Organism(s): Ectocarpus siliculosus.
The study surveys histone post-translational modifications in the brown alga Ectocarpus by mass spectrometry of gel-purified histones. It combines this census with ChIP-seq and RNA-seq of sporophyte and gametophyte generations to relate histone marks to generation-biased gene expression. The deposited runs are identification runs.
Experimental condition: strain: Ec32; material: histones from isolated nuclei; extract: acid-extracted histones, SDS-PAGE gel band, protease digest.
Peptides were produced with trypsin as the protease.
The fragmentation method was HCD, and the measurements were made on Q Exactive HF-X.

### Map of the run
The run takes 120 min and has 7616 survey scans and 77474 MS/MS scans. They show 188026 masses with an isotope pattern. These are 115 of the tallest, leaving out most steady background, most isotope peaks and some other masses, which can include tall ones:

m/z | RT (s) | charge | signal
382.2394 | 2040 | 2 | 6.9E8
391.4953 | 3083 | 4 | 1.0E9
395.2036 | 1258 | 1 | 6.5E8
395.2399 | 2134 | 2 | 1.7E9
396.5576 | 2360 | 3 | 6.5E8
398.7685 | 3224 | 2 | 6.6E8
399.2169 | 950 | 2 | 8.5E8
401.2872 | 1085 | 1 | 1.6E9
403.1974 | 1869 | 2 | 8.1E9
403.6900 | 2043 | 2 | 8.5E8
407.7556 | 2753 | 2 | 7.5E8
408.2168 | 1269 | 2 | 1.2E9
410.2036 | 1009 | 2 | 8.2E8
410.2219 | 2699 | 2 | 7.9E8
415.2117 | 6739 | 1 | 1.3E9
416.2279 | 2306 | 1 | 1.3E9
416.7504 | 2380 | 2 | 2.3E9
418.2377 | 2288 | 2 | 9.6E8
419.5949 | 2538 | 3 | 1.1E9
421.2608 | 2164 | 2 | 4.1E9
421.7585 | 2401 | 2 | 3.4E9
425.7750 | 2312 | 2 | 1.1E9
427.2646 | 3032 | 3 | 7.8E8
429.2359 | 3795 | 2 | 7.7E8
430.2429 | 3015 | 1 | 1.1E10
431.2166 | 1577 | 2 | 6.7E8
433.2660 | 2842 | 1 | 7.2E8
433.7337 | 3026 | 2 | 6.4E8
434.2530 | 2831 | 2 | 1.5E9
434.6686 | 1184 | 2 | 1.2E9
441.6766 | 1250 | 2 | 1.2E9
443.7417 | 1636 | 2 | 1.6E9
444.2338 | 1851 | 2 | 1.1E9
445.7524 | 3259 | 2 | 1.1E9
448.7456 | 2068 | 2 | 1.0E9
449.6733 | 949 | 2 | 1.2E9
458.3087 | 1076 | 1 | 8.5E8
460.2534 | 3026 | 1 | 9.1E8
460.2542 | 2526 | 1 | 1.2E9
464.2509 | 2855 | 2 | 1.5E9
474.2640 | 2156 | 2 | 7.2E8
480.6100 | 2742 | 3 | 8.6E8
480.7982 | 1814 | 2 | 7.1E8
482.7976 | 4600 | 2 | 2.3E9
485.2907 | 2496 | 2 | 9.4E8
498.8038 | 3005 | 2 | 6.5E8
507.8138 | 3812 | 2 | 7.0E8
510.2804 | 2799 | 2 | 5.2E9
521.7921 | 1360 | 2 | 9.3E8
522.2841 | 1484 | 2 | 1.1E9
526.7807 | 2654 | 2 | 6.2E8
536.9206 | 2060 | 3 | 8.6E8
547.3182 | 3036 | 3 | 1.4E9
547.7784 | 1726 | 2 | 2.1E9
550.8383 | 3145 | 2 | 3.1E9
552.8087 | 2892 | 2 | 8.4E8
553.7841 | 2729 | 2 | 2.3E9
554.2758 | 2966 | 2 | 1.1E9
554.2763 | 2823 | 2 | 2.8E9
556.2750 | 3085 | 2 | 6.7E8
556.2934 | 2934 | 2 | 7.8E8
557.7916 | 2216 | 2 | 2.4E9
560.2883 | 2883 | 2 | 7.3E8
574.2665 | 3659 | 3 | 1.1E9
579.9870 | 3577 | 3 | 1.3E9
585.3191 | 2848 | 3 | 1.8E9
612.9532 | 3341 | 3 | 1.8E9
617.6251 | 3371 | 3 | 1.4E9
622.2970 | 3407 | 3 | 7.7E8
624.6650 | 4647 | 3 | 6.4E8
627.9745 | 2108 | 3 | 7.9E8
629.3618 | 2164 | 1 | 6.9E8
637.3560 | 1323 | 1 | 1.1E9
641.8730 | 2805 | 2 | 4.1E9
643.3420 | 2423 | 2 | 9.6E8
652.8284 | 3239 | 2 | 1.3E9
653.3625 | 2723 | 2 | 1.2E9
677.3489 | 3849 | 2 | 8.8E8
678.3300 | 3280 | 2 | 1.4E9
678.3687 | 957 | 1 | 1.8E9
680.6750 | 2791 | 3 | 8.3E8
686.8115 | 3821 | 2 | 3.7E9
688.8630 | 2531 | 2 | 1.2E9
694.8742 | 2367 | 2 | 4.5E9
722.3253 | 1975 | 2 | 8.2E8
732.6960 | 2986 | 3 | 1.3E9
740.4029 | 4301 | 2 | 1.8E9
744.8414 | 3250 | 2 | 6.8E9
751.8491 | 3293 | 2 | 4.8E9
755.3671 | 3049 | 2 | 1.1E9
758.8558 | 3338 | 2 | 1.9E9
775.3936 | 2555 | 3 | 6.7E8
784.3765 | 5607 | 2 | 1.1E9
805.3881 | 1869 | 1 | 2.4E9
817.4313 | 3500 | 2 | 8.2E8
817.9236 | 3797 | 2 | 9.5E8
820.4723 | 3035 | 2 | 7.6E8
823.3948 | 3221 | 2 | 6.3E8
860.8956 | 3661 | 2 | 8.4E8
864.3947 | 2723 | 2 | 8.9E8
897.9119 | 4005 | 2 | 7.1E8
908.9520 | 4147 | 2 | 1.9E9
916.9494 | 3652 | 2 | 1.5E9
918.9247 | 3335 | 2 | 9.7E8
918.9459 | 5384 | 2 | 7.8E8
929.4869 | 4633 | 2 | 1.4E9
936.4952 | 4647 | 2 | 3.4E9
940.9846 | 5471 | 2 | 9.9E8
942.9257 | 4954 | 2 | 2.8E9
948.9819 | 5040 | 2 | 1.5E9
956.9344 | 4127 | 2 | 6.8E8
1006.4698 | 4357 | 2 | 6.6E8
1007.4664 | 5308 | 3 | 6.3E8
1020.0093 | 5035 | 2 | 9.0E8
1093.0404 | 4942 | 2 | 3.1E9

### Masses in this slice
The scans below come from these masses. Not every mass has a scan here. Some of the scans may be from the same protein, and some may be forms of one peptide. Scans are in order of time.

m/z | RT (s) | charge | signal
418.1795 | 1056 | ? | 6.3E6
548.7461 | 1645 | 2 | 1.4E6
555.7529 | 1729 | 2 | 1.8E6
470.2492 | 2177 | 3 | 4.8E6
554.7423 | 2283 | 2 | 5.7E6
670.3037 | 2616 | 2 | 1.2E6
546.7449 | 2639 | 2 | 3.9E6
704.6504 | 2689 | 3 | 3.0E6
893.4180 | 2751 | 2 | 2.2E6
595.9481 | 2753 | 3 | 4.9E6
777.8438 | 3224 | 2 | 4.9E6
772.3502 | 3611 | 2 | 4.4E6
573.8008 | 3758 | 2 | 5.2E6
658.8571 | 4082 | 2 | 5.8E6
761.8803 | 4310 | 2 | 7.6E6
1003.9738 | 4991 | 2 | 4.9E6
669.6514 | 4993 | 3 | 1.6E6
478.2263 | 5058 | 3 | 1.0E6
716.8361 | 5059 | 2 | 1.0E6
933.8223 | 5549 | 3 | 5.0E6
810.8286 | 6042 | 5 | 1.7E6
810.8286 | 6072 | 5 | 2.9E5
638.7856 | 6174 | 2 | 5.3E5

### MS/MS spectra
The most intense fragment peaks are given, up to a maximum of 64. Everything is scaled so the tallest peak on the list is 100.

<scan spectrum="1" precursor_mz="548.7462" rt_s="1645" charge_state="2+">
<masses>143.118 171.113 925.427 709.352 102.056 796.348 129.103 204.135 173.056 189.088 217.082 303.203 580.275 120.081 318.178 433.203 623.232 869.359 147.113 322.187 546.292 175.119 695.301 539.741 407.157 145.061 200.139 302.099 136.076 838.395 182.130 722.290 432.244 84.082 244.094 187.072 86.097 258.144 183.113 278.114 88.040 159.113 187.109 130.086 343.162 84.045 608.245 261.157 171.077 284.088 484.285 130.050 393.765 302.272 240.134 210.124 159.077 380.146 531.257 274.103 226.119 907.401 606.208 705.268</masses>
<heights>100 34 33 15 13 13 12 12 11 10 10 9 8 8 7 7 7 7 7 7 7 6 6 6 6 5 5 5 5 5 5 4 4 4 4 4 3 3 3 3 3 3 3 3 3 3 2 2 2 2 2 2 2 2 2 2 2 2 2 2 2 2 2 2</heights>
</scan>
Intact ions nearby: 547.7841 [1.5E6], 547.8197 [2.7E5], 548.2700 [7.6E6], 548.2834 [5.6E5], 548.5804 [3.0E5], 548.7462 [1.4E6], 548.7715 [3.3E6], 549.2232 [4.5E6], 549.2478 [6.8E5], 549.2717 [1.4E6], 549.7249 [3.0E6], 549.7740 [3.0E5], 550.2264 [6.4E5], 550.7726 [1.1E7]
Explained peaks: [(175.119, "y1 +R"), (608.245, "y5"), (722.290, "y6 +N"), (869.359, "y7 +F"), (705.268, "y6-NH3"), (210.124, "b2-H2O"), (200.139, "a2"), (539.741, "precursor-H2O^2"), (84.045, "imm Q-NH3"), (88.040, "imm D"), (120.081, "imm F")]
Peptide matches:
- QVFNC(+57.02)ASDR, probability 0.80
Source protein: mRNA binding protein (Esi_0007_0148, D8LRS9), if the peptide is right
Probably co-isolated: AVSEYNEVGK, charge 2, m/z 548.27; its peaks: y1 147.113, b2 171.113, y2 204.135, b3 258.144, y3 303.203, y4 432.244, y5 546.292, y6 709.352, y7 838.395, y8 925.427

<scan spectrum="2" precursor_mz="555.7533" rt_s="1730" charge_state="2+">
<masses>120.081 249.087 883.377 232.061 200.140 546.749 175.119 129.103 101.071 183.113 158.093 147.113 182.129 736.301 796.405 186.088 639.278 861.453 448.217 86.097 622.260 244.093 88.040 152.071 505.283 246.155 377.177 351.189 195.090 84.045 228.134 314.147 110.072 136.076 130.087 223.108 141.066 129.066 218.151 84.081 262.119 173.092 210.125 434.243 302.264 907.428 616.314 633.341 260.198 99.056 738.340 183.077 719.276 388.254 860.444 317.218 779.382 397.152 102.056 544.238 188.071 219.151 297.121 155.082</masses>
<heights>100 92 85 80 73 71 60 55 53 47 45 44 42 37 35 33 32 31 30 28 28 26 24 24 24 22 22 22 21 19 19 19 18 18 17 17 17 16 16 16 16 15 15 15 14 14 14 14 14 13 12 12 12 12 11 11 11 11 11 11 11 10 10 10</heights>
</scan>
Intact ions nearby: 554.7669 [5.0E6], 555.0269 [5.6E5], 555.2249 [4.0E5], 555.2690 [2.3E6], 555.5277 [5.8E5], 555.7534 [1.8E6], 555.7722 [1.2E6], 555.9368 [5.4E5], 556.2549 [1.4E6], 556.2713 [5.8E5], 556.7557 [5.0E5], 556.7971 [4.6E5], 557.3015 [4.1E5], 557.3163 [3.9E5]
Explained peaks: [(175.119, "y1 +R"), (377.177, "y3 +SD"), (448.217, "y4 +A"), (622.260, "y5 +C(+71.04)"), (736.301, "y6 +N"), (883.377, "y7 +F"), (228.134, "b2 +QV"), (158.093, "y1-NH3"), (719.276, "y6-NH3"), (210.125, "b2-H2O"), (101.071, "a1"), (200.140, "a2"), (546.749, "precursor-H2O^2"), (84.045, "imm Q-NH3"), (88.040, "imm D"), (120.081, "imm F")]
Peptide matches:
- QVFNC(+71.04)ASDR, probability 0.90
Source protein: mRNA binding protein (Esi_0007_0148, D8LRS9)

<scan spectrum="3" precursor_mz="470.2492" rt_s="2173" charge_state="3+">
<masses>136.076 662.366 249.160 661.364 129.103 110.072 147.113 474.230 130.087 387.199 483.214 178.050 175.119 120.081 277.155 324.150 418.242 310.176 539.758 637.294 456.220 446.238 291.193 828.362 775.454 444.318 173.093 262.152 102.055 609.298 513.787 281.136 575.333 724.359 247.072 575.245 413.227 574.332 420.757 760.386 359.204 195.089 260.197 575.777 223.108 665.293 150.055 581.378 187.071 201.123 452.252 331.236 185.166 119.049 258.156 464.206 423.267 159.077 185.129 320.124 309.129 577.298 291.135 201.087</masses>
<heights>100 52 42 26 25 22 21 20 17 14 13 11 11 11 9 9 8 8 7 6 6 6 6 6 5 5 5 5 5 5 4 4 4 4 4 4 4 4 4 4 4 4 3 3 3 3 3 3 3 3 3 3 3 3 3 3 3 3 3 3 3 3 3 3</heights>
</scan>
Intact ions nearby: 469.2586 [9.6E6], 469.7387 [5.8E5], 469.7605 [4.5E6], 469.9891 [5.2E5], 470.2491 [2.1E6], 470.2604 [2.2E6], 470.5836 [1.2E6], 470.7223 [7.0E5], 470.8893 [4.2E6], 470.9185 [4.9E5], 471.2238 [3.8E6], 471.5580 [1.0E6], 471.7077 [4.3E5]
Explained peaks: [(147.113, "y1 +K"), (260.197, "y2 +L"), (331.236, "y3 +A"), (444.318, "y4 +L"), (581.378, "y5 +H"), (291.193, "y5^2"), (413.227, "y11^3"), (309.129, "b4"), (665.293, "b8"), (828.362, "b9 +Y"), (483.214, "b10^2 +H"), (539.758, "b11^2 +L"), (129.103, "y1-H2O"), (130.087, "y1-NH3"), (513.787, "y9-NH3^2"), (324.150, "b8-H2O^2"), (281.136, "a4"), (102.055, "imm E"), (110.072, "imm H"), (136.076, "imm Y")]
Peptide matches:
- GGGHGELGYHLALK, probability 0.99
Source protein: mRNA binding protein (Esi_0007_0148, D8LRS9)
Probably co-isolated: YLSGVGVSR, charge 2, m/z 469.26; its peaks: y1 175.119, y2 262.152, b2 277.155, y4 418.242, y6 574.332, b6 577.298, y7 661.364

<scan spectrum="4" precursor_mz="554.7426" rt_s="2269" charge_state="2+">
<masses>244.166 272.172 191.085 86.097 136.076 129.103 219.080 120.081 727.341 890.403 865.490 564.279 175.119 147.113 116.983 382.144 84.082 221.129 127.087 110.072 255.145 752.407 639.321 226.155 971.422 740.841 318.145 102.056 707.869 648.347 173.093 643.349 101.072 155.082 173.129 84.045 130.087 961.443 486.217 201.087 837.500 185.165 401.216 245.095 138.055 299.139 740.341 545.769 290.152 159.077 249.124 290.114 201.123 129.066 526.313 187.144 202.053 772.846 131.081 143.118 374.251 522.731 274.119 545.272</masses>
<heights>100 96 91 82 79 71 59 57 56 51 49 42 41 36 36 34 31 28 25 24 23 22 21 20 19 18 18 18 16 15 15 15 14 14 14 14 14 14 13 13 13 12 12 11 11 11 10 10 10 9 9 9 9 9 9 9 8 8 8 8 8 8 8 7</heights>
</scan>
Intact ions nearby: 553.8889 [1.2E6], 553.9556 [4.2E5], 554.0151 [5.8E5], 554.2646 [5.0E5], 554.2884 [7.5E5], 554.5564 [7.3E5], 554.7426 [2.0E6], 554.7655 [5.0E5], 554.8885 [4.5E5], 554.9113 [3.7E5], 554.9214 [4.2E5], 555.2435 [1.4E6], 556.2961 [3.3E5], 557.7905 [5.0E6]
Explained peaks: [(175.119, "y1 +R"), (272.172, "y2 +P"), (401.216, "y3 +E"), (564.279, "y4 +Y"), (727.341, "y5 +Y"), (890.403, "y6 +Y"), (961.443, "y7 +A"), (219.080, "b2 +M(+15.99)A"), (382.144, "b3 +Y"), (255.145, "y2-NH3"), (155.082, "b2-CH4SO"), (318.145, "b3-CH4SO"), (191.085, "a2"), (84.045, "imm E-H2O"), (102.056, "imm E"), (136.076, "imm Y")]
Peptide matches:
- M(+15.99)AYYYEPR, probability 0.99
Source protein: mRNA binding protein (Esi_0007_0148, D8LRS9)

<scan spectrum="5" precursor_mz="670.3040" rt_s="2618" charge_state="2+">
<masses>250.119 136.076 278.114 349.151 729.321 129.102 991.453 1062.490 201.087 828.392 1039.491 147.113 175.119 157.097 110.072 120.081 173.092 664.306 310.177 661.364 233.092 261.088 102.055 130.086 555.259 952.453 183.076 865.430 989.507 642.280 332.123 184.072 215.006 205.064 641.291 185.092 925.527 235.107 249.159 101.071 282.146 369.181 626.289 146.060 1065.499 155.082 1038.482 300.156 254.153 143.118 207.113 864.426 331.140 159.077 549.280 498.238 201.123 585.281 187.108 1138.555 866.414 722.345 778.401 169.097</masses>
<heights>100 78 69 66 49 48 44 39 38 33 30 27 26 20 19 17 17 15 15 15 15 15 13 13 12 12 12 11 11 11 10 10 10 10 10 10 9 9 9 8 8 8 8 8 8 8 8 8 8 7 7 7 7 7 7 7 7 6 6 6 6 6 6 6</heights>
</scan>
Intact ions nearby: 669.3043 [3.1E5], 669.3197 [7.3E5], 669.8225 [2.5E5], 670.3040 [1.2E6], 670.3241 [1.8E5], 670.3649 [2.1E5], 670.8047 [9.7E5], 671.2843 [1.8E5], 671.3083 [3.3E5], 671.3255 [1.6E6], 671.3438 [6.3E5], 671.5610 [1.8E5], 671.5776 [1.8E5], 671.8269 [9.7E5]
Explained peaks: [(147.113, "y1 +K"), (310.177, "y2 +Y"), (498.238, "y4 +GM"), (555.259, "y5 +G"), (729.321, "y7 +SS"), (828.392, "y8 +V"), (991.453, "y9 +Y"), (1062.490, "y10 +A"), (278.114, "b2 +NY"), (349.151, "b3 +A"), (129.102, "y1-H2O"), (130.086, "y1-NH3"), (261.088, "b2-NH3"), (331.140, "b3-H2O"), (332.123, "b3-NH3"), (250.119, "a2"), (169.097, "internal VS-H2O"), (187.108, "internal VS"), (207.113, "internal YA-CO"), (235.107, "internal YA"), (136.076, "imm Y")]
Peptide matches:
- NYAYVSSGGMYK, probability 0.99
Source protein: mRNA binding protein (Esi_0007_0148, D8LRS9)

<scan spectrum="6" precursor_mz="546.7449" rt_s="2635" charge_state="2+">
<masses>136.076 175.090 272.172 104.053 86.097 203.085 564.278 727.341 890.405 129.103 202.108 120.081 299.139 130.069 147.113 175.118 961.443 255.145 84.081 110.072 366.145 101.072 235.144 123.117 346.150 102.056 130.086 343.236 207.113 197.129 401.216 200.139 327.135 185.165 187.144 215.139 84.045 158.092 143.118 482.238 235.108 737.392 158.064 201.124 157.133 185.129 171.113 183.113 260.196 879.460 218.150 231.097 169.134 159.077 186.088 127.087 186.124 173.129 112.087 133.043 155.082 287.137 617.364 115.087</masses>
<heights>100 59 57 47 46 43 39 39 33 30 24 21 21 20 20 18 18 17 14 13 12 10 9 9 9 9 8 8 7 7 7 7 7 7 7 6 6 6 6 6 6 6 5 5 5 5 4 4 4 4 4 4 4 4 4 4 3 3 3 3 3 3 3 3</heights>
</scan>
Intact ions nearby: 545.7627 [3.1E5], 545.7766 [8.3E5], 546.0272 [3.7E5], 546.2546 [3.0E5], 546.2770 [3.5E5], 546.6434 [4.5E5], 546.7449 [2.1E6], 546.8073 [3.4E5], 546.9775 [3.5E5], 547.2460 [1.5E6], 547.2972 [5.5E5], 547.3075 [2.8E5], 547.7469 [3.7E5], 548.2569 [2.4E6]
Relative to scan 4, the neutral mass is about 16.00 Da lighter. Recurring here: scan 4's y1, y2, y3, y4, y5, y6 and y7. Moved by the same mass: that scan's b2 to 203.085, b3 to 366.145.
Explained peaks: [(175.118, "y1 +R"), (272.172, "y2 +P"), (401.216, "y3 +E"), (564.278, "y4 +Y"), (727.341, "y5 +Y"), (890.405, "y6 +Y"), (961.443, "y7 +A"), (203.085, "b2 +MA"), (366.145, "b3 +Y"), (158.092, "y1-NH3"), (255.145, "y2-NH3"), (175.090, "a2"), (207.113, "internal AY-CO"), (235.108, "internal AY"), (299.139, "internal YY-CO"), (327.135, "internal YY"), (84.045, "imm E-H2O"), (102.056, "imm E"), (104.053, "imm M"), (112.087, "imm R-NH3"), (136.076, "imm Y")]
Peptide matches:
- MAYYYEPR, probability 0.99
Source protein: mRNA binding protein (Esi_0007_0148, D8LRS9)

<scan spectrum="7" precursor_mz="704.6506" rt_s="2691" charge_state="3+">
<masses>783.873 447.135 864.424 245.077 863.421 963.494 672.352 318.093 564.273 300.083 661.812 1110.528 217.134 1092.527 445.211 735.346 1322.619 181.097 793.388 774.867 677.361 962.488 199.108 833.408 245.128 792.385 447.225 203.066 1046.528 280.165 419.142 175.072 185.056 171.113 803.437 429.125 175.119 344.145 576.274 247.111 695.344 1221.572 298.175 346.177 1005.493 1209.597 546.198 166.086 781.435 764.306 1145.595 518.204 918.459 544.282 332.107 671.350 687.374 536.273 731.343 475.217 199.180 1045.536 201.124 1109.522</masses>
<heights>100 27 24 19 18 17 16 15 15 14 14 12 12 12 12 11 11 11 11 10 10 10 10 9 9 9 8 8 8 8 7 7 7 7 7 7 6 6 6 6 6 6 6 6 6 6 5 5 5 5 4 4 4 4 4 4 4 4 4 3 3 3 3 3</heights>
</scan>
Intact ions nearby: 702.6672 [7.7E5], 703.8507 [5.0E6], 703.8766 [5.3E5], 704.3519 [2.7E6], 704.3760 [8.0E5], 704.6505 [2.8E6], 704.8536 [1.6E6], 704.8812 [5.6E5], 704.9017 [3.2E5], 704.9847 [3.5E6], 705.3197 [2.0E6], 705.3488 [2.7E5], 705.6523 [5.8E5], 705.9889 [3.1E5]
Explained peaks: [(175.119, "y1 +R"), (576.274, "y5"), (803.437, "y7 +VK"), (918.459, "y8 +D"), (1005.493, "y9 +S"), (1092.527, "y10 +S"), (1221.572, "y11 +E"), (1322.619, "y12 +T"), (661.812, "y12^2"), (735.346, "y13^2 +F"), (783.873, "y14^2 +P"), (833.408, "y15^2 +V"), (203.066, "b2 +DS"), (318.093, "b3 +D"), (447.135, "b4 +E"), (546.198, "b5 +V"), (774.867, "y14-H2O^2"), (185.056, "b2-H2O"), (300.083, "b3-H2O"), (429.125, "b4-H2O"), (175.072, "a2"), (419.142, "a4"), (217.134, "internal PF-CO"), (245.077, "internal DE"), (245.128, "internal PF"), (332.107, "internal SDE"), (344.145, "internal DEV"), (346.177, "internal PFT"), (475.217, "internal PFTE")]
Peptide matches:
- DSDEVPFTESSDVKESGQR, probability 0.99
Source protein: mRNA binding protein (Esi_0007_0148, D8LRS9)
Probably co-isolated: PTVM(+15.99)VADIGGTSSR, charge 2, m/z 703.85; its peaks: b2 199.108, b3 298.175, b4 445.211, b5 544.282, y6 564.273, y7 677.361, y8 792.385, y9 863.421, y10 962.488, y11 1109.522

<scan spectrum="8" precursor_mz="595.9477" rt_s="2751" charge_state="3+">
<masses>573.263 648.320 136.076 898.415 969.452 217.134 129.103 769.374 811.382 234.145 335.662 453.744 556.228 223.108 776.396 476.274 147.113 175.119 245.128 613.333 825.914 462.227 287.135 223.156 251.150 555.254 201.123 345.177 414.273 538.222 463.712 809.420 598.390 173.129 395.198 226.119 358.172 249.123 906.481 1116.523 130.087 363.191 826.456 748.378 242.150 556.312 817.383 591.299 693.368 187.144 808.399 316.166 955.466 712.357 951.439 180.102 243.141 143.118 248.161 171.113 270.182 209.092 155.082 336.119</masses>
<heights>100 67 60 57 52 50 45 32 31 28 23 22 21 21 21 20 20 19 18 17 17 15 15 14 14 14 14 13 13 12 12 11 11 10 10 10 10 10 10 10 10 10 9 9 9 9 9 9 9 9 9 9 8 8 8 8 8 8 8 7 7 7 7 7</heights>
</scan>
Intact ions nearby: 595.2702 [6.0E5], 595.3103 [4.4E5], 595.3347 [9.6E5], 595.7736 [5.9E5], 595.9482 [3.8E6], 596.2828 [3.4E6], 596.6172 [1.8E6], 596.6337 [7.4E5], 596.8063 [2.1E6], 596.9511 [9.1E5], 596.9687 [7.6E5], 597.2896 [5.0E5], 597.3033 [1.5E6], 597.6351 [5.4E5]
Explained peaks: [(147.113, "y1 +K"), (234.145, "y2 +S"), (363.191, "y3 +E"), (476.274, "y4 +L"), (591.299, "y5 +D"), (648.320, "y6 +G"), (811.382, "y7 +Y"), (898.415, "y8 +S"), (969.452, "y9 +A"), (1116.523, "y10 +F"), (358.172, "b3 +NKD"), (223.108, "b4^2 +S"), (573.263, "b5 +Q"), (287.135, "b5^2"), (335.662, "b6^2 +P"), (817.383, "b7 +F"), (129.103, "y1-H2O"), (130.087, "y1-NH3"), (345.177, "y3-H2O"), (951.439, "y9-H2O"), (226.119, "b2-NH3"), (555.254, "b5-H2O"), (217.134, "internal PF-CO"), (245.128, "internal PF"), (316.166, "internal PFA"), (336.119, "internal YGD"), (136.076, "imm Y")]
Peptide matches:
- NKDSQPFASYGDLESK, probability 0.99
Source protein: mRNA binding protein (Esi_0007_0148, D8LRS9)

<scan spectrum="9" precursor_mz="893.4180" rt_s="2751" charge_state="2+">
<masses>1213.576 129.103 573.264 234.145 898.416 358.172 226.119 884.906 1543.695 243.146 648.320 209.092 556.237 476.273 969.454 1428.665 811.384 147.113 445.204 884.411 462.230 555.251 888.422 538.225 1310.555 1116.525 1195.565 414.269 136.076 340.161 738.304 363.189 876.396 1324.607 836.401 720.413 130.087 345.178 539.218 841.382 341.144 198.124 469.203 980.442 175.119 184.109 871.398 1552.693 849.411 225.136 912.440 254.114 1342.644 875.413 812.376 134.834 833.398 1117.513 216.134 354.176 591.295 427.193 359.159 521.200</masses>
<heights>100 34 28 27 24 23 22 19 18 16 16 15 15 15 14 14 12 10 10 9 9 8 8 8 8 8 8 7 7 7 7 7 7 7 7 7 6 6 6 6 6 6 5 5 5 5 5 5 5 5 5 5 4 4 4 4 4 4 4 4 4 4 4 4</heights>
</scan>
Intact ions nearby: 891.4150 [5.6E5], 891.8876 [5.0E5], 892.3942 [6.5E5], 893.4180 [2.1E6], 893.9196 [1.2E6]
Same neutral mass as scan 8, at another charge and at about the same time. Shared peaks include scan 8's y3, y4, y5, y6, y7, y8, y9 and y10.
Explained peaks: [(147.113, "y1 +K"), (234.145, "y2 +S"), (363.189, "y3 +E"), (476.273, "y4 +L"), (591.295, "y5 +D"), (648.320, "y6 +G"), (811.384, "y7 +Y"), (898.416, "y8 +S"), (969.454, "y9 +A"), (1116.525, "y10 +F"), (1213.576, "y11 +P"), (1428.665, "y13 +SQ"), (1543.695, "y14 +D"), (836.401, "y15^2 +K"), (243.146, "b2 +NK"), (358.172, "b3 +D"), (445.204, "b4 +S"), (573.264, "b5 +Q"), (888.422, "b8 +PFA"), (1310.555, "b12"), (1552.693, "b14 +LE"), (129.103, "y1-H2O"), (130.087, "y1-NH3"), (216.134, "y2-H2O"), (345.178, "y3-H2O"), (1195.565, "y11-H2O"), (1324.607, "y12-NH3"), (225.136, "b2-H2O"), (226.119, "b2-NH3"), (340.161, "b3-H2O"), (341.144, "b3-NH3"), (427.193, "b4-H2O"), (555.251, "b5-H2O"), (556.237, "b5-NH3"), (871.398, "b8-NH3"), (884.411, "precursor-H2O^2"), (884.906, "precursor-NH3^2"), (136.076, "imm Y")]
Peptide matches:
- NKDSQPFASYGDLESK, probability 0.99
Source protein: mRNA binding protein (Esi_0007_0148, D8LRS9)

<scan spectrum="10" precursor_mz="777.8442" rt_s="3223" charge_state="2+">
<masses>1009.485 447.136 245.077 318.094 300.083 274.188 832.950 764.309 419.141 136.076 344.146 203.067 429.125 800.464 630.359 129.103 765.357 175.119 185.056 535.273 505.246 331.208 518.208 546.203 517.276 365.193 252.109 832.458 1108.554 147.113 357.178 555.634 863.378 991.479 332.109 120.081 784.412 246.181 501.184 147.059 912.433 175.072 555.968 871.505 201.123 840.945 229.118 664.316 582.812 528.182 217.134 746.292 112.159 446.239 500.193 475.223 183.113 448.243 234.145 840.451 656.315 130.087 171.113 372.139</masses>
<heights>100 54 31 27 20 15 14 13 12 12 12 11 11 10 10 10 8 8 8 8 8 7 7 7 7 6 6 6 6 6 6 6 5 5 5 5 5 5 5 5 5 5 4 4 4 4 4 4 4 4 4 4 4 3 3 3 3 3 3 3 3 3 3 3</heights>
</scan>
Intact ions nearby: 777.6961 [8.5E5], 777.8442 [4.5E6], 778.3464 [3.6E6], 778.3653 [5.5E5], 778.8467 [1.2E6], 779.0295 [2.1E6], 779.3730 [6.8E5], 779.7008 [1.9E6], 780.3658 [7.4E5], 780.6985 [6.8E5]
Compared with scan 7, this peptide measures about 557.26 Da lighter. Shared peaks include scan 7's b2, b3, b4 and b5. Shifted by that mass: that scan's y7 to 246.181 (y2 here), y9 to 448.243 (y4 here), y10 to 535.273 (y5 here), y11 to 664.316 (y6 here), y12 to 765.357 (y7 here).
Explained peaks: [(147.113, "y1 +K"), (246.181, "y2 +V"), (448.243, "y4 +SD"), (535.273, "y5 +S"), (664.316, "y6 +E"), (765.357, "y7 +T"), (912.433, "y8 +F"), (1009.485, "y9 +P"), (505.246, "y9^2"), (1108.554, "y10 +V"), (203.067, "b2 +DS"), (318.094, "b3 +D"), (447.136, "b4 +E"), (546.203, "b5 +V"), (129.103, "y1-H2O"), (130.087, "y1-NH3"), (991.479, "y9-H2O"), (185.056, "b2-H2O"), (300.083, "b3-H2O"), (429.125, "b4-H2O"), (175.072, "a2"), (419.141, "a4"), (518.208, "a5"), (201.123, "internal EV-CO"), (229.118, "internal EV"), (245.077, "internal DE"), (332.109, "internal SDE"), (344.146, "internal DEV"), (120.081, "imm F")]
Peptide matches:
- DSDEVPFTESSDVK, probability 0.99
Source protein: mRNA binding protein (Esi_0007_0148, D8LRS9)

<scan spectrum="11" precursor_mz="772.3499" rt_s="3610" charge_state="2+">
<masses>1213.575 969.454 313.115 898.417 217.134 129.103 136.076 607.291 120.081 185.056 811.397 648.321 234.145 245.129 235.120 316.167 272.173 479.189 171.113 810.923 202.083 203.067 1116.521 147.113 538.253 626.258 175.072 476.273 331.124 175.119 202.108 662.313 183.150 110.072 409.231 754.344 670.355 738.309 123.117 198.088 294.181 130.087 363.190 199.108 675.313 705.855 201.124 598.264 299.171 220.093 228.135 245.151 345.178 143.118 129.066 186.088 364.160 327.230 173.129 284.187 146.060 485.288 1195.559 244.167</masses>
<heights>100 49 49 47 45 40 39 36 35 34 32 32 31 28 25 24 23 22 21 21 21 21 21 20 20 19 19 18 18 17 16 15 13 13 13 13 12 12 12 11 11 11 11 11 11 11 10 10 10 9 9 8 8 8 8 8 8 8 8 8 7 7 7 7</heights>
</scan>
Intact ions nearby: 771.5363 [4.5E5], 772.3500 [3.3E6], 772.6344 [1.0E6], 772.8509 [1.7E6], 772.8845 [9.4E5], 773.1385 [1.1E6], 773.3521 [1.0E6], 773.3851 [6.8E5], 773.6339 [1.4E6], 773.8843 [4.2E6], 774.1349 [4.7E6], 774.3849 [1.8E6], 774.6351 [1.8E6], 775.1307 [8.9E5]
Relative to scan 8, this peptide measures about 242.14 Da lighter. The peaks in common include scan 8's y1, y2, y3, y4, y6, y8, y9 and y10. Shifted by that mass: scan 8's b5 to 331.124 (b3 here).
Explained peaks: [(147.113, "y1 +K"), (234.145, "y2 +S"), (363.190, "y3 +E"), (476.273, "y4 +L"), (648.321, "y6 +GD"), (898.417, "y8 +SY"), (969.454, "y9 +A"), (1116.521, "y10 +F"), (1213.575, "y11 +P"), (607.291, "y11^2"), (203.067, "b2 +DS"), (331.124, "b3 +Q"), (129.103, "y1-H2O"), (130.087, "y1-NH3"), (345.178, "y3-H2O"), (1195.559, "y11-H2O"), (662.313, "y12-H2O^2"), (185.056, "b2-H2O"), (313.115, "b3-H2O"), (175.072, "a2"), (217.134, "internal PF-CO"), (245.129, "internal PF"), (316.167, "internal PFA"), (120.081, "imm F"), (136.076, "imm Y")]
Peptide matches:
- DSQPFASYGDLESK, probability 0.99
Source protein: mRNA binding protein (Esi_0007_0148, D8LRS9)

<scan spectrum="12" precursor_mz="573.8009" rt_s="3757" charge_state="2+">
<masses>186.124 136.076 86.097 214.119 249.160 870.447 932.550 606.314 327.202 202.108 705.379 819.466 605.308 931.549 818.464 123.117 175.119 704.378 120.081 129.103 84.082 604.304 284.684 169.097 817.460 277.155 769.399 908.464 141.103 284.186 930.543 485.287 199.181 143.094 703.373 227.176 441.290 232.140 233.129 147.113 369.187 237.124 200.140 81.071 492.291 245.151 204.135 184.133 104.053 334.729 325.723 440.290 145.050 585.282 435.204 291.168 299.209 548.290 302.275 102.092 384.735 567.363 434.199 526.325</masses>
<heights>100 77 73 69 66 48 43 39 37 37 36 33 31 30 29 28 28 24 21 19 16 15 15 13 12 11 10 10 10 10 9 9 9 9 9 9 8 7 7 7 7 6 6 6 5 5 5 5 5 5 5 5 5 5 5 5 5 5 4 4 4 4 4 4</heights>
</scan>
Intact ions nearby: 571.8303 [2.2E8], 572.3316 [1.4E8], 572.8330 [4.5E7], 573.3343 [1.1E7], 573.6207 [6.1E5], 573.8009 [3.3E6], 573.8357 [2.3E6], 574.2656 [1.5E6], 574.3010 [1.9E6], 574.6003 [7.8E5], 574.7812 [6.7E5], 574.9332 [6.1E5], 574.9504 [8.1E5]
Explained peaks: [(175.119, "y1 +R"), (492.291, "y4 +GLF"), (769.399, "y6 +YN"), (870.447, "y7 +T"), (277.155, "b2 +YI"), (249.160, "a2"), (86.097, "imm L/I"), (120.081, "imm F"), (136.076, "imm Y")]
Peptide matches:
- YITYNGLFR, probability 0.95
Source protein: mRNA binding protein (Esi_0007_0148, D8LRS9)

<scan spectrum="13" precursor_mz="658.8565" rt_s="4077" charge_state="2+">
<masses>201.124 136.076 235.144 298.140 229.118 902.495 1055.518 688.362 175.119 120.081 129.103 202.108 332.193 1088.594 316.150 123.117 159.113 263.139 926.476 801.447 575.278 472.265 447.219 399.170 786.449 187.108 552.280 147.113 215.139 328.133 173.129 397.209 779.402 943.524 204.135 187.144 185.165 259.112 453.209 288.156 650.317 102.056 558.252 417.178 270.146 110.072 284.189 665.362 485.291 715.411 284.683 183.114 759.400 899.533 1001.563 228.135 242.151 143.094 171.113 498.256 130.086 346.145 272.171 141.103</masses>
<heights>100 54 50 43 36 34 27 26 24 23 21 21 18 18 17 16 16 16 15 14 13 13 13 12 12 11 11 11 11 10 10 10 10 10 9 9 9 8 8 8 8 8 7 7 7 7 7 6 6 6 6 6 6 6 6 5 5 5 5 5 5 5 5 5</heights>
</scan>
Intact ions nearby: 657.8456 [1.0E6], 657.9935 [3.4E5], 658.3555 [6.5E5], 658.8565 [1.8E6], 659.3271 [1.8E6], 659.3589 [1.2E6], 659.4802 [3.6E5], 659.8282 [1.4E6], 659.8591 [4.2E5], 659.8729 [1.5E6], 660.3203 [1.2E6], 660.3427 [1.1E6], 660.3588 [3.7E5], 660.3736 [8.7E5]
Explained peaks: [(147.113, "y1 +K"), (204.135, "y2 +G"), (332.193, "y4 +GA"), (447.219, "y5 +D"), (575.278, "y6 +Q"), (688.362, "y7 +L"), (801.447, "y8 +L"), (902.495, "y9 +T"), (1001.563, "y10 +V"), (1088.594, "y11 +S"), (229.118, "b2 +DI"), (316.150, "b3 +S"), (129.103, "y1-H2O"), (130.086, "y1-NH3"), (187.108, "y2-NH3"), (558.252, "y6-NH3"), (298.140, "b3-H2O"), (397.209, "b4-H2O"), (498.256, "b5-H2O"), (201.124, "a2"), (288.156, "a3"), (187.144, "internal TL-CO"), (215.139, "internal TL"), (242.151, "internal LQ")]
Peptide matches:
- DISVTLLQDGAGK, probability 0.99
Source protein: mRNA binding protein (Esi_0007_0148, D8LRS9)

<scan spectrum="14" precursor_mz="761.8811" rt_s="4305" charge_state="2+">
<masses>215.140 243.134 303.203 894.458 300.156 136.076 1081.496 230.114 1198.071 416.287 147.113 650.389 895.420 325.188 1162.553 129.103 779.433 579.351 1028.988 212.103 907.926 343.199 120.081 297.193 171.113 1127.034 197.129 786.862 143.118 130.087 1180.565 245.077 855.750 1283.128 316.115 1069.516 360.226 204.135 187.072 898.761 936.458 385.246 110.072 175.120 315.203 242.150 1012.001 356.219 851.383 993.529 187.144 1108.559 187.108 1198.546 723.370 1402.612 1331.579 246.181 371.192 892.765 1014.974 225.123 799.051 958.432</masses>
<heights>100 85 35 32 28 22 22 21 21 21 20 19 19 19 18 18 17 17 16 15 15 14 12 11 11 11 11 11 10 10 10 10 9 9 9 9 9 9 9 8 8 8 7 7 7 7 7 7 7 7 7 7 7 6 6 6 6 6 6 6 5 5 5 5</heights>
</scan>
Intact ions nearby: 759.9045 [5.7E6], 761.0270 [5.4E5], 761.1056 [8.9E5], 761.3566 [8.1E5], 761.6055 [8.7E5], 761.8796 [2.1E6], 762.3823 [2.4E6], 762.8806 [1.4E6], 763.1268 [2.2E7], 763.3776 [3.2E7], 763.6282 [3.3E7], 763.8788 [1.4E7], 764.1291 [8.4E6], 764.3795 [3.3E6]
Explained peaks: [(147.113, "y1 +K"), (204.135, "y2 +G"), (303.203, "y3 +V"), (360.226, "y4 +G"), (723.370, "y7 +FSE"), (895.420, "y9 +GD"), (1081.496, "y10 +W"), (1180.565, "y11 +V"), (230.114, "b3 +GAT"), (343.199, "b4 +I"), (129.103, "y1-H2O"), (130.087, "y1-NH3"), (187.108, "y2-NH3"), (1162.553, "y11-H2O"), (212.103, "b3-H2O"), (325.188, "b4-H2O"), (315.203, "a4"), (385.246, "internal ATIV"), (120.081, "imm F")]
Peptide matches:
- GATIVWGDFSEGVGK, probability 0.99
Source protein: mRNA binding protein (Esi_0007_0148, D8LRS9)

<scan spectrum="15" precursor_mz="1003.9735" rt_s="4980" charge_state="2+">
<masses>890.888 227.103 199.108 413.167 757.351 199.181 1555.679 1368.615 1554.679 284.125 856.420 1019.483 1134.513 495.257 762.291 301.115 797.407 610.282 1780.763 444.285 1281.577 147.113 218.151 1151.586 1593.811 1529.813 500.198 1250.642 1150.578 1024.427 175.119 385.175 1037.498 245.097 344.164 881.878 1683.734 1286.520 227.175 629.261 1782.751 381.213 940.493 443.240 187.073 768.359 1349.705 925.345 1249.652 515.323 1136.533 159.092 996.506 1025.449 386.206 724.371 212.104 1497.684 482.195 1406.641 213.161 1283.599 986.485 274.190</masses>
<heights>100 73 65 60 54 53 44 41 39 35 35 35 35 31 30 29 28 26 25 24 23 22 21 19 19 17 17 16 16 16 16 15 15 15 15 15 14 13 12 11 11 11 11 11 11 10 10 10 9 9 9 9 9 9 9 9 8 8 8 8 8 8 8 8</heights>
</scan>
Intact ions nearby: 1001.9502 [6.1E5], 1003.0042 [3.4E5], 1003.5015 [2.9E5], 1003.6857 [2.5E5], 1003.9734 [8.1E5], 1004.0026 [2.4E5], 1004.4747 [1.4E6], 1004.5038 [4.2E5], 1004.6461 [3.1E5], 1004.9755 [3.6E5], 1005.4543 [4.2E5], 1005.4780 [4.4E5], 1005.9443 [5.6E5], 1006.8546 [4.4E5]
Explained peaks: [(147.113, "y1 +K"), (218.151, "y2 +A"), (381.213, "y3 +Y"), (495.257, "y4 +N"), (610.282, "y5 +D"), (757.351, "y6 +F"), (856.420, "y7 +V"), (1019.483, "y8 +Y"), (1134.513, "y9 +D"), (1281.577, "y10 +F"), (1368.615, "y11 +S"), (1554.679, "y13 +GE"), (1683.734, "y14 +E"), (1780.763, "y15 +P"), (890.888, "y15^2"), (227.175, "b2 +LI"), (881.878, "y15-H2O^2"), (199.181, "a2"), (199.108, "internal PE-CO"), (227.103, "internal PE"), (284.125, "internal PEG"), (413.167, "internal PEGE"), (500.198, "internal PEGES"), (1555.679, "y13+i")]
Peptide matches:
- LIPEGESFDYVFDNYAK, probability 0.99
Source protein: mRNA binding protein (Esi_0007_0148, D8LRS9)
Probably co-isolated: ADNLPM(+15.99)VVIADMTSNSAIK, charge 2, m/z 1003.50; its peaks: b2 187.073, b3 301.115, y10 1037.498, y11 1150.578, y12 1249.652

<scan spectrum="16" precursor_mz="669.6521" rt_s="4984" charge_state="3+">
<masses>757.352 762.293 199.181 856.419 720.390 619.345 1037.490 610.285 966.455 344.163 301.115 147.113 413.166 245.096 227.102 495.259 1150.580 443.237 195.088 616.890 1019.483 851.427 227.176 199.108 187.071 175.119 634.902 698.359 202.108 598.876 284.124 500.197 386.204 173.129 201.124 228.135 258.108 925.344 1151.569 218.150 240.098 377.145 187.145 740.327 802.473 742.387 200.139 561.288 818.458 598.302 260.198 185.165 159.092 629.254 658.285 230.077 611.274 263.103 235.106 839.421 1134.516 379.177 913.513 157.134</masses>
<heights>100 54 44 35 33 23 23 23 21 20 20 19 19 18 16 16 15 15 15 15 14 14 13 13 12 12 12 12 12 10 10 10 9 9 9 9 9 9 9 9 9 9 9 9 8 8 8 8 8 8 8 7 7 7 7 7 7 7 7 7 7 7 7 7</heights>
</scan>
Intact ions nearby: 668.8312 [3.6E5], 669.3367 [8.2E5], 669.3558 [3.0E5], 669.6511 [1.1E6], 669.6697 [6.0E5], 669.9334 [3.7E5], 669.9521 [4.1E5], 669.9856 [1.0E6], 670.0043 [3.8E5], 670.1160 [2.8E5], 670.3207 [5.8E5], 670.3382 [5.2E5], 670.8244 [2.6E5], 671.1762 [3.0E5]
Same neutral mass as scan 15, at another charge and at about the same time. Shared peaks include scan 15's y1, y2, y4, y5, y6, y7, y8 and y9.
Explained peaks: [(147.113, "y1 +K"), (218.150, "y2 +A"), (495.259, "y4 +NY"), (610.285, "y5 +D"), (757.352, "y6 +F"), (379.177, "y6^2"), (856.419, "y7 +V"), (1019.483, "y8 +Y"), (1134.516, "y9 +D"), (227.176, "b2 +LI"), (200.139, "y2-H2O"), (201.124, "y2-NH3"), (740.327, "y6-NH3"), (199.181, "a2"), (284.124, "internal PEG"), (377.145, "internal FDN"), (413.166, "internal PEGE"), (500.197, "internal PEGES")]
Peptide matches:
- LIPEGESFDYVFDNYAK, probability 0.99
Source protein: mRNA binding protein (Esi_0007_0148, D8LRS9)
Probably co-isolated: ADNLPM(+15.99)VVIADMTSNSAIK, charge 3, m/z 669.34; its peaks: b2 187.071, y2 260.198, b3 301.115, y6 619.345, b6 658.285, y7 720.390, y8 851.427, y9 966.455, y10 1037.490, y11 1150.580

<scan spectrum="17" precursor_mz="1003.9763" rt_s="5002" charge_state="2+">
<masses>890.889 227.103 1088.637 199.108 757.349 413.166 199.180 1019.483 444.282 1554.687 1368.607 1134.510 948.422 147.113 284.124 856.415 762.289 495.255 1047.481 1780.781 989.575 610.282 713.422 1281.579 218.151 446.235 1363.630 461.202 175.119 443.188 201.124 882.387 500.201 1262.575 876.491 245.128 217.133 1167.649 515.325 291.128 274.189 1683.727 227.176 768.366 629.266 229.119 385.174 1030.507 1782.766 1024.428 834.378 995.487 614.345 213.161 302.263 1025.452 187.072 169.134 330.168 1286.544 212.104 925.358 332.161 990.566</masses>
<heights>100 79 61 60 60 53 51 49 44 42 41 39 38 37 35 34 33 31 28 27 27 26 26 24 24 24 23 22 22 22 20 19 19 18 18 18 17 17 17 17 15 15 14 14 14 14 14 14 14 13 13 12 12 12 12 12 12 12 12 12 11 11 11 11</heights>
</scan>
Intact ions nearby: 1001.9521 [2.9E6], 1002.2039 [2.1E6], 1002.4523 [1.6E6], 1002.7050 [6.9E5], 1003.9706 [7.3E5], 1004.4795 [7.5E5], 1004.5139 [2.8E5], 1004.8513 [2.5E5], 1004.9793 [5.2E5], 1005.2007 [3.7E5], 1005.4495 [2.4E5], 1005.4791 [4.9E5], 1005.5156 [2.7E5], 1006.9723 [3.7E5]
The same neutral mass as scan 16, at another charge and at about the same time. The peaks in common include that scan's y1, y2, y4, y5, y6, y7, y8 and y9.
Explained peaks: [(147.113, "y1 +K"), (218.151, "y2 +A"), (495.255, "y4 +NY"), (610.282, "y5 +D"), (757.349, "y6 +F"), (856.415, "y7 +V"), (1019.483, "y8 +Y"), (1134.510, "y9 +D"), (1281.579, "y10 +F"), (1368.607, "y11 +S"), (1554.687, "y13 +GE"), (1683.727, "y14 +E"), (1780.781, "y15 +P"), (890.889, "y15^2"), (227.176, "b2 +LI"), (201.124, "y2-NH3"), (882.387, "y15-NH3^2"), (199.180, "a2"), (284.124, "internal PEG"), (413.166, "internal PEGE"), (500.201, "internal PEGES")]
Peptide matches:
- LIPEGESFDYVFDNYAK, probability 0.99
Source protein: mRNA binding protein (Esi_0007_0148, D8LRS9)

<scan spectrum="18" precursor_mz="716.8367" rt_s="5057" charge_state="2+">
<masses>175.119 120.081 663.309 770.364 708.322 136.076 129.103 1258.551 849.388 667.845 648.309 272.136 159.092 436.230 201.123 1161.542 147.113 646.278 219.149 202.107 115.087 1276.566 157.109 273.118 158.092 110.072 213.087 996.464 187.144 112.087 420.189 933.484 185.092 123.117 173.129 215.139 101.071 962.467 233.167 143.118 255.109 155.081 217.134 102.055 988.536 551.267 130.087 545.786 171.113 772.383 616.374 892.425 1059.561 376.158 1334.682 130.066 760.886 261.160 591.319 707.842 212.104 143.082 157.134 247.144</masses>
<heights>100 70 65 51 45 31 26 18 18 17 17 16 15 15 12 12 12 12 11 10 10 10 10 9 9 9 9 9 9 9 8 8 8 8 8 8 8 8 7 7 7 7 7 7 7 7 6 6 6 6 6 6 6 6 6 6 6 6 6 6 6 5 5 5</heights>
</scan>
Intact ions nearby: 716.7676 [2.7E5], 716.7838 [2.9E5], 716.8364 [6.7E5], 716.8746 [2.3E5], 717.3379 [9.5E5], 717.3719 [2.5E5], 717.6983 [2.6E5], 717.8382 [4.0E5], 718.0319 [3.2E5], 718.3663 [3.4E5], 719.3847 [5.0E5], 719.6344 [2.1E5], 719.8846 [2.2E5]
Explained peaks: [(175.119, "y1 +R"), (770.364, "y5"), (1161.542, "y8 +YLD"), (1276.566, "y9 +D"), (272.136, "b2 +RD"), (663.309, "b5 +YLD"), (849.388, "b6 +W"), (996.464, "b7 +F"), (1258.551, "b9 +FD"), (157.109, "y1-H2O"), (158.092, "y1-NH3"), (273.118, "y2-NH3"), (420.189, "y3-NH3"), (255.109, "b2-NH3"), (646.278, "b5-NH3"), (708.322, "precursor-NH3^2"), (112.087, "imm R-NH3"), (120.081, "imm F"), (136.076, "imm Y"), (159.092, "imm W")]
Peptide matches:
- RDYLDWFFDR, probability 0.99
Source protein: mRNA binding protein (Esi_0007_0148, D8LRS9)

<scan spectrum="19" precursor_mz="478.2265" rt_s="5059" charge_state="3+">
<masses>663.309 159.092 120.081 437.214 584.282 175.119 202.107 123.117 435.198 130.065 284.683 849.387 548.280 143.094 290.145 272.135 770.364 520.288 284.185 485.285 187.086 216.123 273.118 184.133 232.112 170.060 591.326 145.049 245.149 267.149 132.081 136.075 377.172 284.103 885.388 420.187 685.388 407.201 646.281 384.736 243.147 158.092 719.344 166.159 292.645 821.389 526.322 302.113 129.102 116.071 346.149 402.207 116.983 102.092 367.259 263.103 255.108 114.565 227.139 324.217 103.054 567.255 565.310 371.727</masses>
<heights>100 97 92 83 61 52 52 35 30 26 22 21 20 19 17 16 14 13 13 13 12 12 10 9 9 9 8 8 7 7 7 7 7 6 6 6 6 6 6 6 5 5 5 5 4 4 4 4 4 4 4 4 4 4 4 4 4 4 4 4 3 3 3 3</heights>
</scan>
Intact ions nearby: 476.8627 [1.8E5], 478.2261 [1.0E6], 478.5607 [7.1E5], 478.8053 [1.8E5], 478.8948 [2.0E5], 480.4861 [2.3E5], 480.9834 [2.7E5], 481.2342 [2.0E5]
The same neutral mass as scan 18, in a different charge state and at about the same time. Recurring here: that scan's b2, b5, b6, y1 and y5.
Explained peaks: [(175.119, "y1 +R"), (290.145, "y2 +D"), (437.214, "y3 +F"), (584.282, "y4 +F"), (292.645, "y4^2"), (770.364, "y5 +W"), (885.388, "y6 +D"), (272.135, "b2 +RD"), (435.198, "b3 +Y"), (548.280, "b4 +L"), (663.309, "b5 +D"), (849.387, "b6 +W"), (158.092, "y1-NH3"), (273.118, "y2-NH3"), (420.187, "y3-NH3"), (567.255, "y4-NH3"), (377.172, "y5-NH3^2"), (255.108, "b2-NH3"), (646.281, "b5-NH3"), (407.201, "a3"), (520.288, "a4"), (821.389, "a6"), (263.103, "internal FD"), (302.113, "internal DW"), (120.081, "imm F"), (136.075, "imm Y"), (159.092, "imm W")]
Peptide matches:
- RDYLDWFFDR, probability 0.99
Source protein: mRNA binding protein (Esi_0007_0148, D8LRS9)

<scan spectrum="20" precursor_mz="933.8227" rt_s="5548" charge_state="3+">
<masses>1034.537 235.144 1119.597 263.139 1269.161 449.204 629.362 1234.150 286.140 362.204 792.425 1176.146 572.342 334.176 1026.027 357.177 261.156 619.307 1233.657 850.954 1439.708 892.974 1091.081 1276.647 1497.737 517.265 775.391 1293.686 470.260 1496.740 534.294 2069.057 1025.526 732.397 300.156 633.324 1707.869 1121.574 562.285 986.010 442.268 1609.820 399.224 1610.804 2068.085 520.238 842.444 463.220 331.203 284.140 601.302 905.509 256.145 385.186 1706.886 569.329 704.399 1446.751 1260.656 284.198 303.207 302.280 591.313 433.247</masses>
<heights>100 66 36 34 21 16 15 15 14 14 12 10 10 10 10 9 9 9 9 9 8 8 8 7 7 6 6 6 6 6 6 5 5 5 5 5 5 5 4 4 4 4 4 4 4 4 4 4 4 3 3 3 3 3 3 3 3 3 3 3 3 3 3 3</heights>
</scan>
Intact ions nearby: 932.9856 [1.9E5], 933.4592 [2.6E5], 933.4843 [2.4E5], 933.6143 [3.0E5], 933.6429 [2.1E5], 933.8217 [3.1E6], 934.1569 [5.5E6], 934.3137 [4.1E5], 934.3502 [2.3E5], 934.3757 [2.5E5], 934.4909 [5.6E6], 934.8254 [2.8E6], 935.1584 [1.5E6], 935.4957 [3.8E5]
Explained peaks: [(261.156, "y2 +NK"), (362.204, "y3 +T"), (572.342, "y5 +PL"), (629.362, "y6 +G"), (792.425, "y7 +Y"), (905.509, "y8 +I"), (1293.686, "y11 +PQY"), (842.444, "y14^2 +SFR"), (892.974, "y15^2 +T"), (986.010, "y16^2 +W"), (2068.085, "y17 +P"), (1034.537, "y17^2"), (1091.081, "y18^2 +L"), (1119.597, "y19^2 +G"), (1233.657, "y21^2 +DL"), (1269.161, "y22^2 +A"), (263.139, "b2 +YV"), (334.176, "b3 +A"), (449.204, "b4 +D"), (562.285, "b5 +L"), (619.307, "b6 +G"), (732.397, "b7 +L"), (775.391, "y7-NH3"), (1276.647, "y11-NH3"), (1025.526, "y17-H2O^2"), (1026.027, "y17-NH3^2"), (1260.656, "y22-NH3^2"), (601.302, "b6-H2O"), (235.144, "a2"), (534.294, "a5"), (591.313, "a6"), (704.399, "a7"), (256.145, "internal PW-CO"), (284.140, "internal PW"), (284.198, "internal LGL"), (286.140, "internal VAD"), (300.156, "internal ADL"), (357.177, "internal ADLG"), (385.186, "internal PWT"), (399.224, "internal VADL"), (1234.150, "y21^2+i")]
Peptide matches:
- YVADLGLPWTSFRPQYIYGPLTNK, probability 0.99
Source protein: mRNA binding protein (Esi_0007_0148, D8LRS9)

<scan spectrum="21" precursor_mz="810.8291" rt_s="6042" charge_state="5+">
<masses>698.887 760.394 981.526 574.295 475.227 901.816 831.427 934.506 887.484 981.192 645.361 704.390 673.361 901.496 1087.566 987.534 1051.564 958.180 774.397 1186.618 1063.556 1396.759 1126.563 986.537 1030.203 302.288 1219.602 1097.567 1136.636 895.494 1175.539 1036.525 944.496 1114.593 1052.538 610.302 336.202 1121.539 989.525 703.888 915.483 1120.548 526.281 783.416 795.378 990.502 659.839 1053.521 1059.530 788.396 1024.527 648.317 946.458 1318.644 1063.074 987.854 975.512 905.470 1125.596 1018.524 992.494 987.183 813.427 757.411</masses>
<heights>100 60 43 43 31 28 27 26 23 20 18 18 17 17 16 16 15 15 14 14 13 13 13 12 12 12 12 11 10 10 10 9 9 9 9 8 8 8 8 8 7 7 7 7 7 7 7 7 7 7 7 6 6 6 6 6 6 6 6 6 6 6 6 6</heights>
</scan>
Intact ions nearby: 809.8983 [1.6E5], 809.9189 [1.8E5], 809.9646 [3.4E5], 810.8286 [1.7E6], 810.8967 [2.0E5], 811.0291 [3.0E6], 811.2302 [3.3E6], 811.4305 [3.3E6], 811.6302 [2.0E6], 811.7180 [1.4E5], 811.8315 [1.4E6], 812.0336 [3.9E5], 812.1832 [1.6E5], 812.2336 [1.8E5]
Explained peaks: [(475.227, "y4"), (574.295, "y5 +V"), (673.361, "y6 +V"), (760.394, "y7 +S"), (831.427, "y8 +A"), (1052.538, "y30^3"), (336.202, "b3 +VVH"), (895.494, "b8"), (901.496, "b25^3"), (934.506, "b26^3 +V"), (958.180, "b27^3 +A"), (987.183, "b28^3 +S"), (1097.567, "b31^3 +M(+15.99)LA"), (813.427, "y8-H2O")]
Peptide matches:
- VVHGLEFIPLPLHGDQLVALTHAEDVASM(+15.99)LASVVGNER, probability 0.90
Source protein: mRNA binding protein (Esi_0007_0148, D8LRS9)

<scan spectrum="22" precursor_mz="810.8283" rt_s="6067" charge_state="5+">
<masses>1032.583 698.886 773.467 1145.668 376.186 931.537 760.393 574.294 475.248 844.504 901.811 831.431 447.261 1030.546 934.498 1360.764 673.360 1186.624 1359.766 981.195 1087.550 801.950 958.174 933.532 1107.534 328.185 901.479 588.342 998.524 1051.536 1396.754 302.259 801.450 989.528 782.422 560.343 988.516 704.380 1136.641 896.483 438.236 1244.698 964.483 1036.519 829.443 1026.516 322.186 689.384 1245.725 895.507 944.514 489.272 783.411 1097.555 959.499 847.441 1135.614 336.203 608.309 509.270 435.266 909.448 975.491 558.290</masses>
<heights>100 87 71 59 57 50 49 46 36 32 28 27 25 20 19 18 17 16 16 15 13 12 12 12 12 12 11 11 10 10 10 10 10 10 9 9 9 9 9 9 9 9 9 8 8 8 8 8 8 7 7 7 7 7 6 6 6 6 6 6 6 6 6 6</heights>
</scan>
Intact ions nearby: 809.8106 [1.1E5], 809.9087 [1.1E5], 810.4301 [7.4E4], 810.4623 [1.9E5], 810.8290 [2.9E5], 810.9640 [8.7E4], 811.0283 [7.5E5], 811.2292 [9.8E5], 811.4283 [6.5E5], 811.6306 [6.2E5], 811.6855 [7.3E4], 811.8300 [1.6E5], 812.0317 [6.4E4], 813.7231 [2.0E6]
Same precursor as scan 21 and at about the same time. Recurring here: that scan's b8, b25^3, b26^3, b27^3, y5, y6, y7 and y8.
Explained peaks: [(574.294, "y5"), (673.360, "y6 +V"), (760.393, "y7 +S"), (831.431, "y8 +A"), (944.514, "y9 +L"), (336.203, "b3 +VVH"), (782.422, "b7"), (895.507, "b8 +I"), (901.479, "b25^3"), (934.498, "b26^3 +V"), (958.174, "b27^3 +A"), (901.811, "b25^3+i")]
Peptide matches:
- VVHGLEFIPLPLHGDQLVALTHAEDVASM(+15.99)LASVVGNER, probability 0.90
Source protein: mRNA binding protein (Esi_0007_0148, D8LRS9)
Probably co-isolated: FLDVLTSAPQLLFR, charge 2, m/z 810.46; its peaks: y2 322.186, b3 376.186, b5 588.342, b6 689.384, y6 773.467, y7 844.504, y8 931.537, y9 1032.583, y10 1145.668, y12 1359.766

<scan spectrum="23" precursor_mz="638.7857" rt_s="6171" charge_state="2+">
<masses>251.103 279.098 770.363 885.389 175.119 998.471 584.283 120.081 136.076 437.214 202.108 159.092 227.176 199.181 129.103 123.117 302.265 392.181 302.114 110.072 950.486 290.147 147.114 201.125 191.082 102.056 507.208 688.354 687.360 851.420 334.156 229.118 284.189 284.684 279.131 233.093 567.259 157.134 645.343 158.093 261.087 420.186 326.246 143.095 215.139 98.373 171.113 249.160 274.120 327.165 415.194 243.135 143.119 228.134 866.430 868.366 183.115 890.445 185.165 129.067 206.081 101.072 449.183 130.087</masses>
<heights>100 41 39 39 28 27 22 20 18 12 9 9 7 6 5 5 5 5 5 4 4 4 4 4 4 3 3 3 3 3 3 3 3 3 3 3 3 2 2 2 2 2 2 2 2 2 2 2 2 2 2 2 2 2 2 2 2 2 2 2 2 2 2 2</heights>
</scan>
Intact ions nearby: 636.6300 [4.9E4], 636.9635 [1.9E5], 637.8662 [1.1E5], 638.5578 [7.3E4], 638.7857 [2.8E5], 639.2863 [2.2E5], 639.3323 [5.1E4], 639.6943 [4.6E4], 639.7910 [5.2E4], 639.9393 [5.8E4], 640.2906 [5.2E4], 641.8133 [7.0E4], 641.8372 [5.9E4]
Against scan 19, the neutral mass is about 156.10 Da lighter. Recurring here: that scan's y1, y2, y3, y4, y5 and y6. Moved by the same mass: scan 19's b3 to 279.098 (b2 here), b4 to 392.181 (b3 here), b5 to 507.208 (b4 here).
Explained peaks: [(175.119, "y1 +R"), (290.147, "y2 +D"), (437.214, "y3 +F"), (584.283, "y4 +F"), (770.363, "y5 +W"), (885.389, "y6 +D"), (998.471, "y7 +L"), (279.098, "b2 +DY"), (392.181, "b3 +L"), (507.208, "b4 +D"), (158.093, "y1-NH3"), (420.186, "y3-NH3"), (567.259, "y4-NH3"), (868.366, "y6-NH3"), (261.087, "b2-H2O"), (251.103, "a2"), (201.125, "internal LD-CO"), (229.118, "internal LD"), (274.120, "internal DW-CO"), (302.114, "internal DW"), (334.156, "internal WF"), (449.183, "internal DWF"), (120.081, "imm F"), (136.076, "imm Y"), (159.092, "imm W")]
Peptide matches:
- DYLDWFFDR, probability 0.99
Source protein: mRNA binding protein (Esi_0007_0148, D8LRS9)

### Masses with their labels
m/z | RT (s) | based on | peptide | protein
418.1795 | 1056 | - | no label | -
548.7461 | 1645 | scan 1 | QVFNC(+57.02)ASDR (uncertain) | mRNA binding protein (D8LRS9), if the peptide is right
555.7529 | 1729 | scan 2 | QVFNC(+71.04)ASDR | mRNA binding protein (D8LRS9)
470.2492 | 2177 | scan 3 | GGGHGELGYHLALK | mRNA binding protein (D8LRS9)
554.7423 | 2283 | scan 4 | M(+15.99)AYYYEPR | mRNA binding protein (D8LRS9)
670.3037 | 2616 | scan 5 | NYAYVSSGGMYK | mRNA binding protein (D8LRS9)
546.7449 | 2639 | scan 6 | MAYYYEPR | mRNA binding protein (D8LRS9)
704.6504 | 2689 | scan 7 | DSDEVPFTESSDVKESGQR | mRNA binding protein (D8LRS9)
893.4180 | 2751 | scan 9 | NKDSQPFASYGDLESK | mRNA binding protein (D8LRS9)
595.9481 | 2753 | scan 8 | NKDSQPFASYGDLESK | mRNA binding protein (D8LRS9)
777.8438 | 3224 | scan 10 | DSDEVPFTESSDVK | mRNA binding protein (D8LRS9)
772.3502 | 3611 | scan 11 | DSQPFASYGDLESK | mRNA binding protein (D8LRS9)
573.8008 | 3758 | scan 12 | YITYNGLFR | mRNA binding protein (D8LRS9)
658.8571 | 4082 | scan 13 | DISVTLLQDGAGK | mRNA binding protein (D8LRS9)
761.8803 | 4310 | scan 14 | GATIVWGDFSEGVGK | mRNA binding protein (D8LRS9)
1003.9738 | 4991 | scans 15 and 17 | LIPEGESFDYVFDNYAK | mRNA binding protein (D8LRS9)
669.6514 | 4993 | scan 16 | LIPEGESFDYVFDNYAK | mRNA binding protein (D8LRS9)
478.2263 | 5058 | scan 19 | RDYLDWFFDR | mRNA binding protein (D8LRS9)
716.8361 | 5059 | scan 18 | RDYLDWFFDR | mRNA binding protein (D8LRS9)
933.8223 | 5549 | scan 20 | YVADLGLPWTSFRPQYIYGPLTNK | mRNA binding protein (D8LRS9)
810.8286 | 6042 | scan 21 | VVHGLEFIPLPLHGDQLVALTHAEDVASM(+15.99)LASVVGNER | mRNA binding protein (D8LRS9)
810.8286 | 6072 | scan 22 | VVHGLEFIPLPLHGDQLVALTHAEDVASM(+15.99)LASVVGNER | mRNA binding protein (D8LRS9)
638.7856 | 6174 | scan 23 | DYLDWFFDR | mRNA binding protein (D8LRS9)

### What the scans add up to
- Scans 2, 3, 4, 5, 6, 7, 8, 9, 10, 11, 12, 13, 14, 15, 16, 17, 18, 19, 20, 21, 22 and 23: 16 peptides of mRNA binding protein (Esi_0007_0148, D8LRS9). These scans cover residues 13-26, 31-91, 110-140, 145-216, 220-237 and 250-257 of its 333 residues. Scan 1 may belong here too.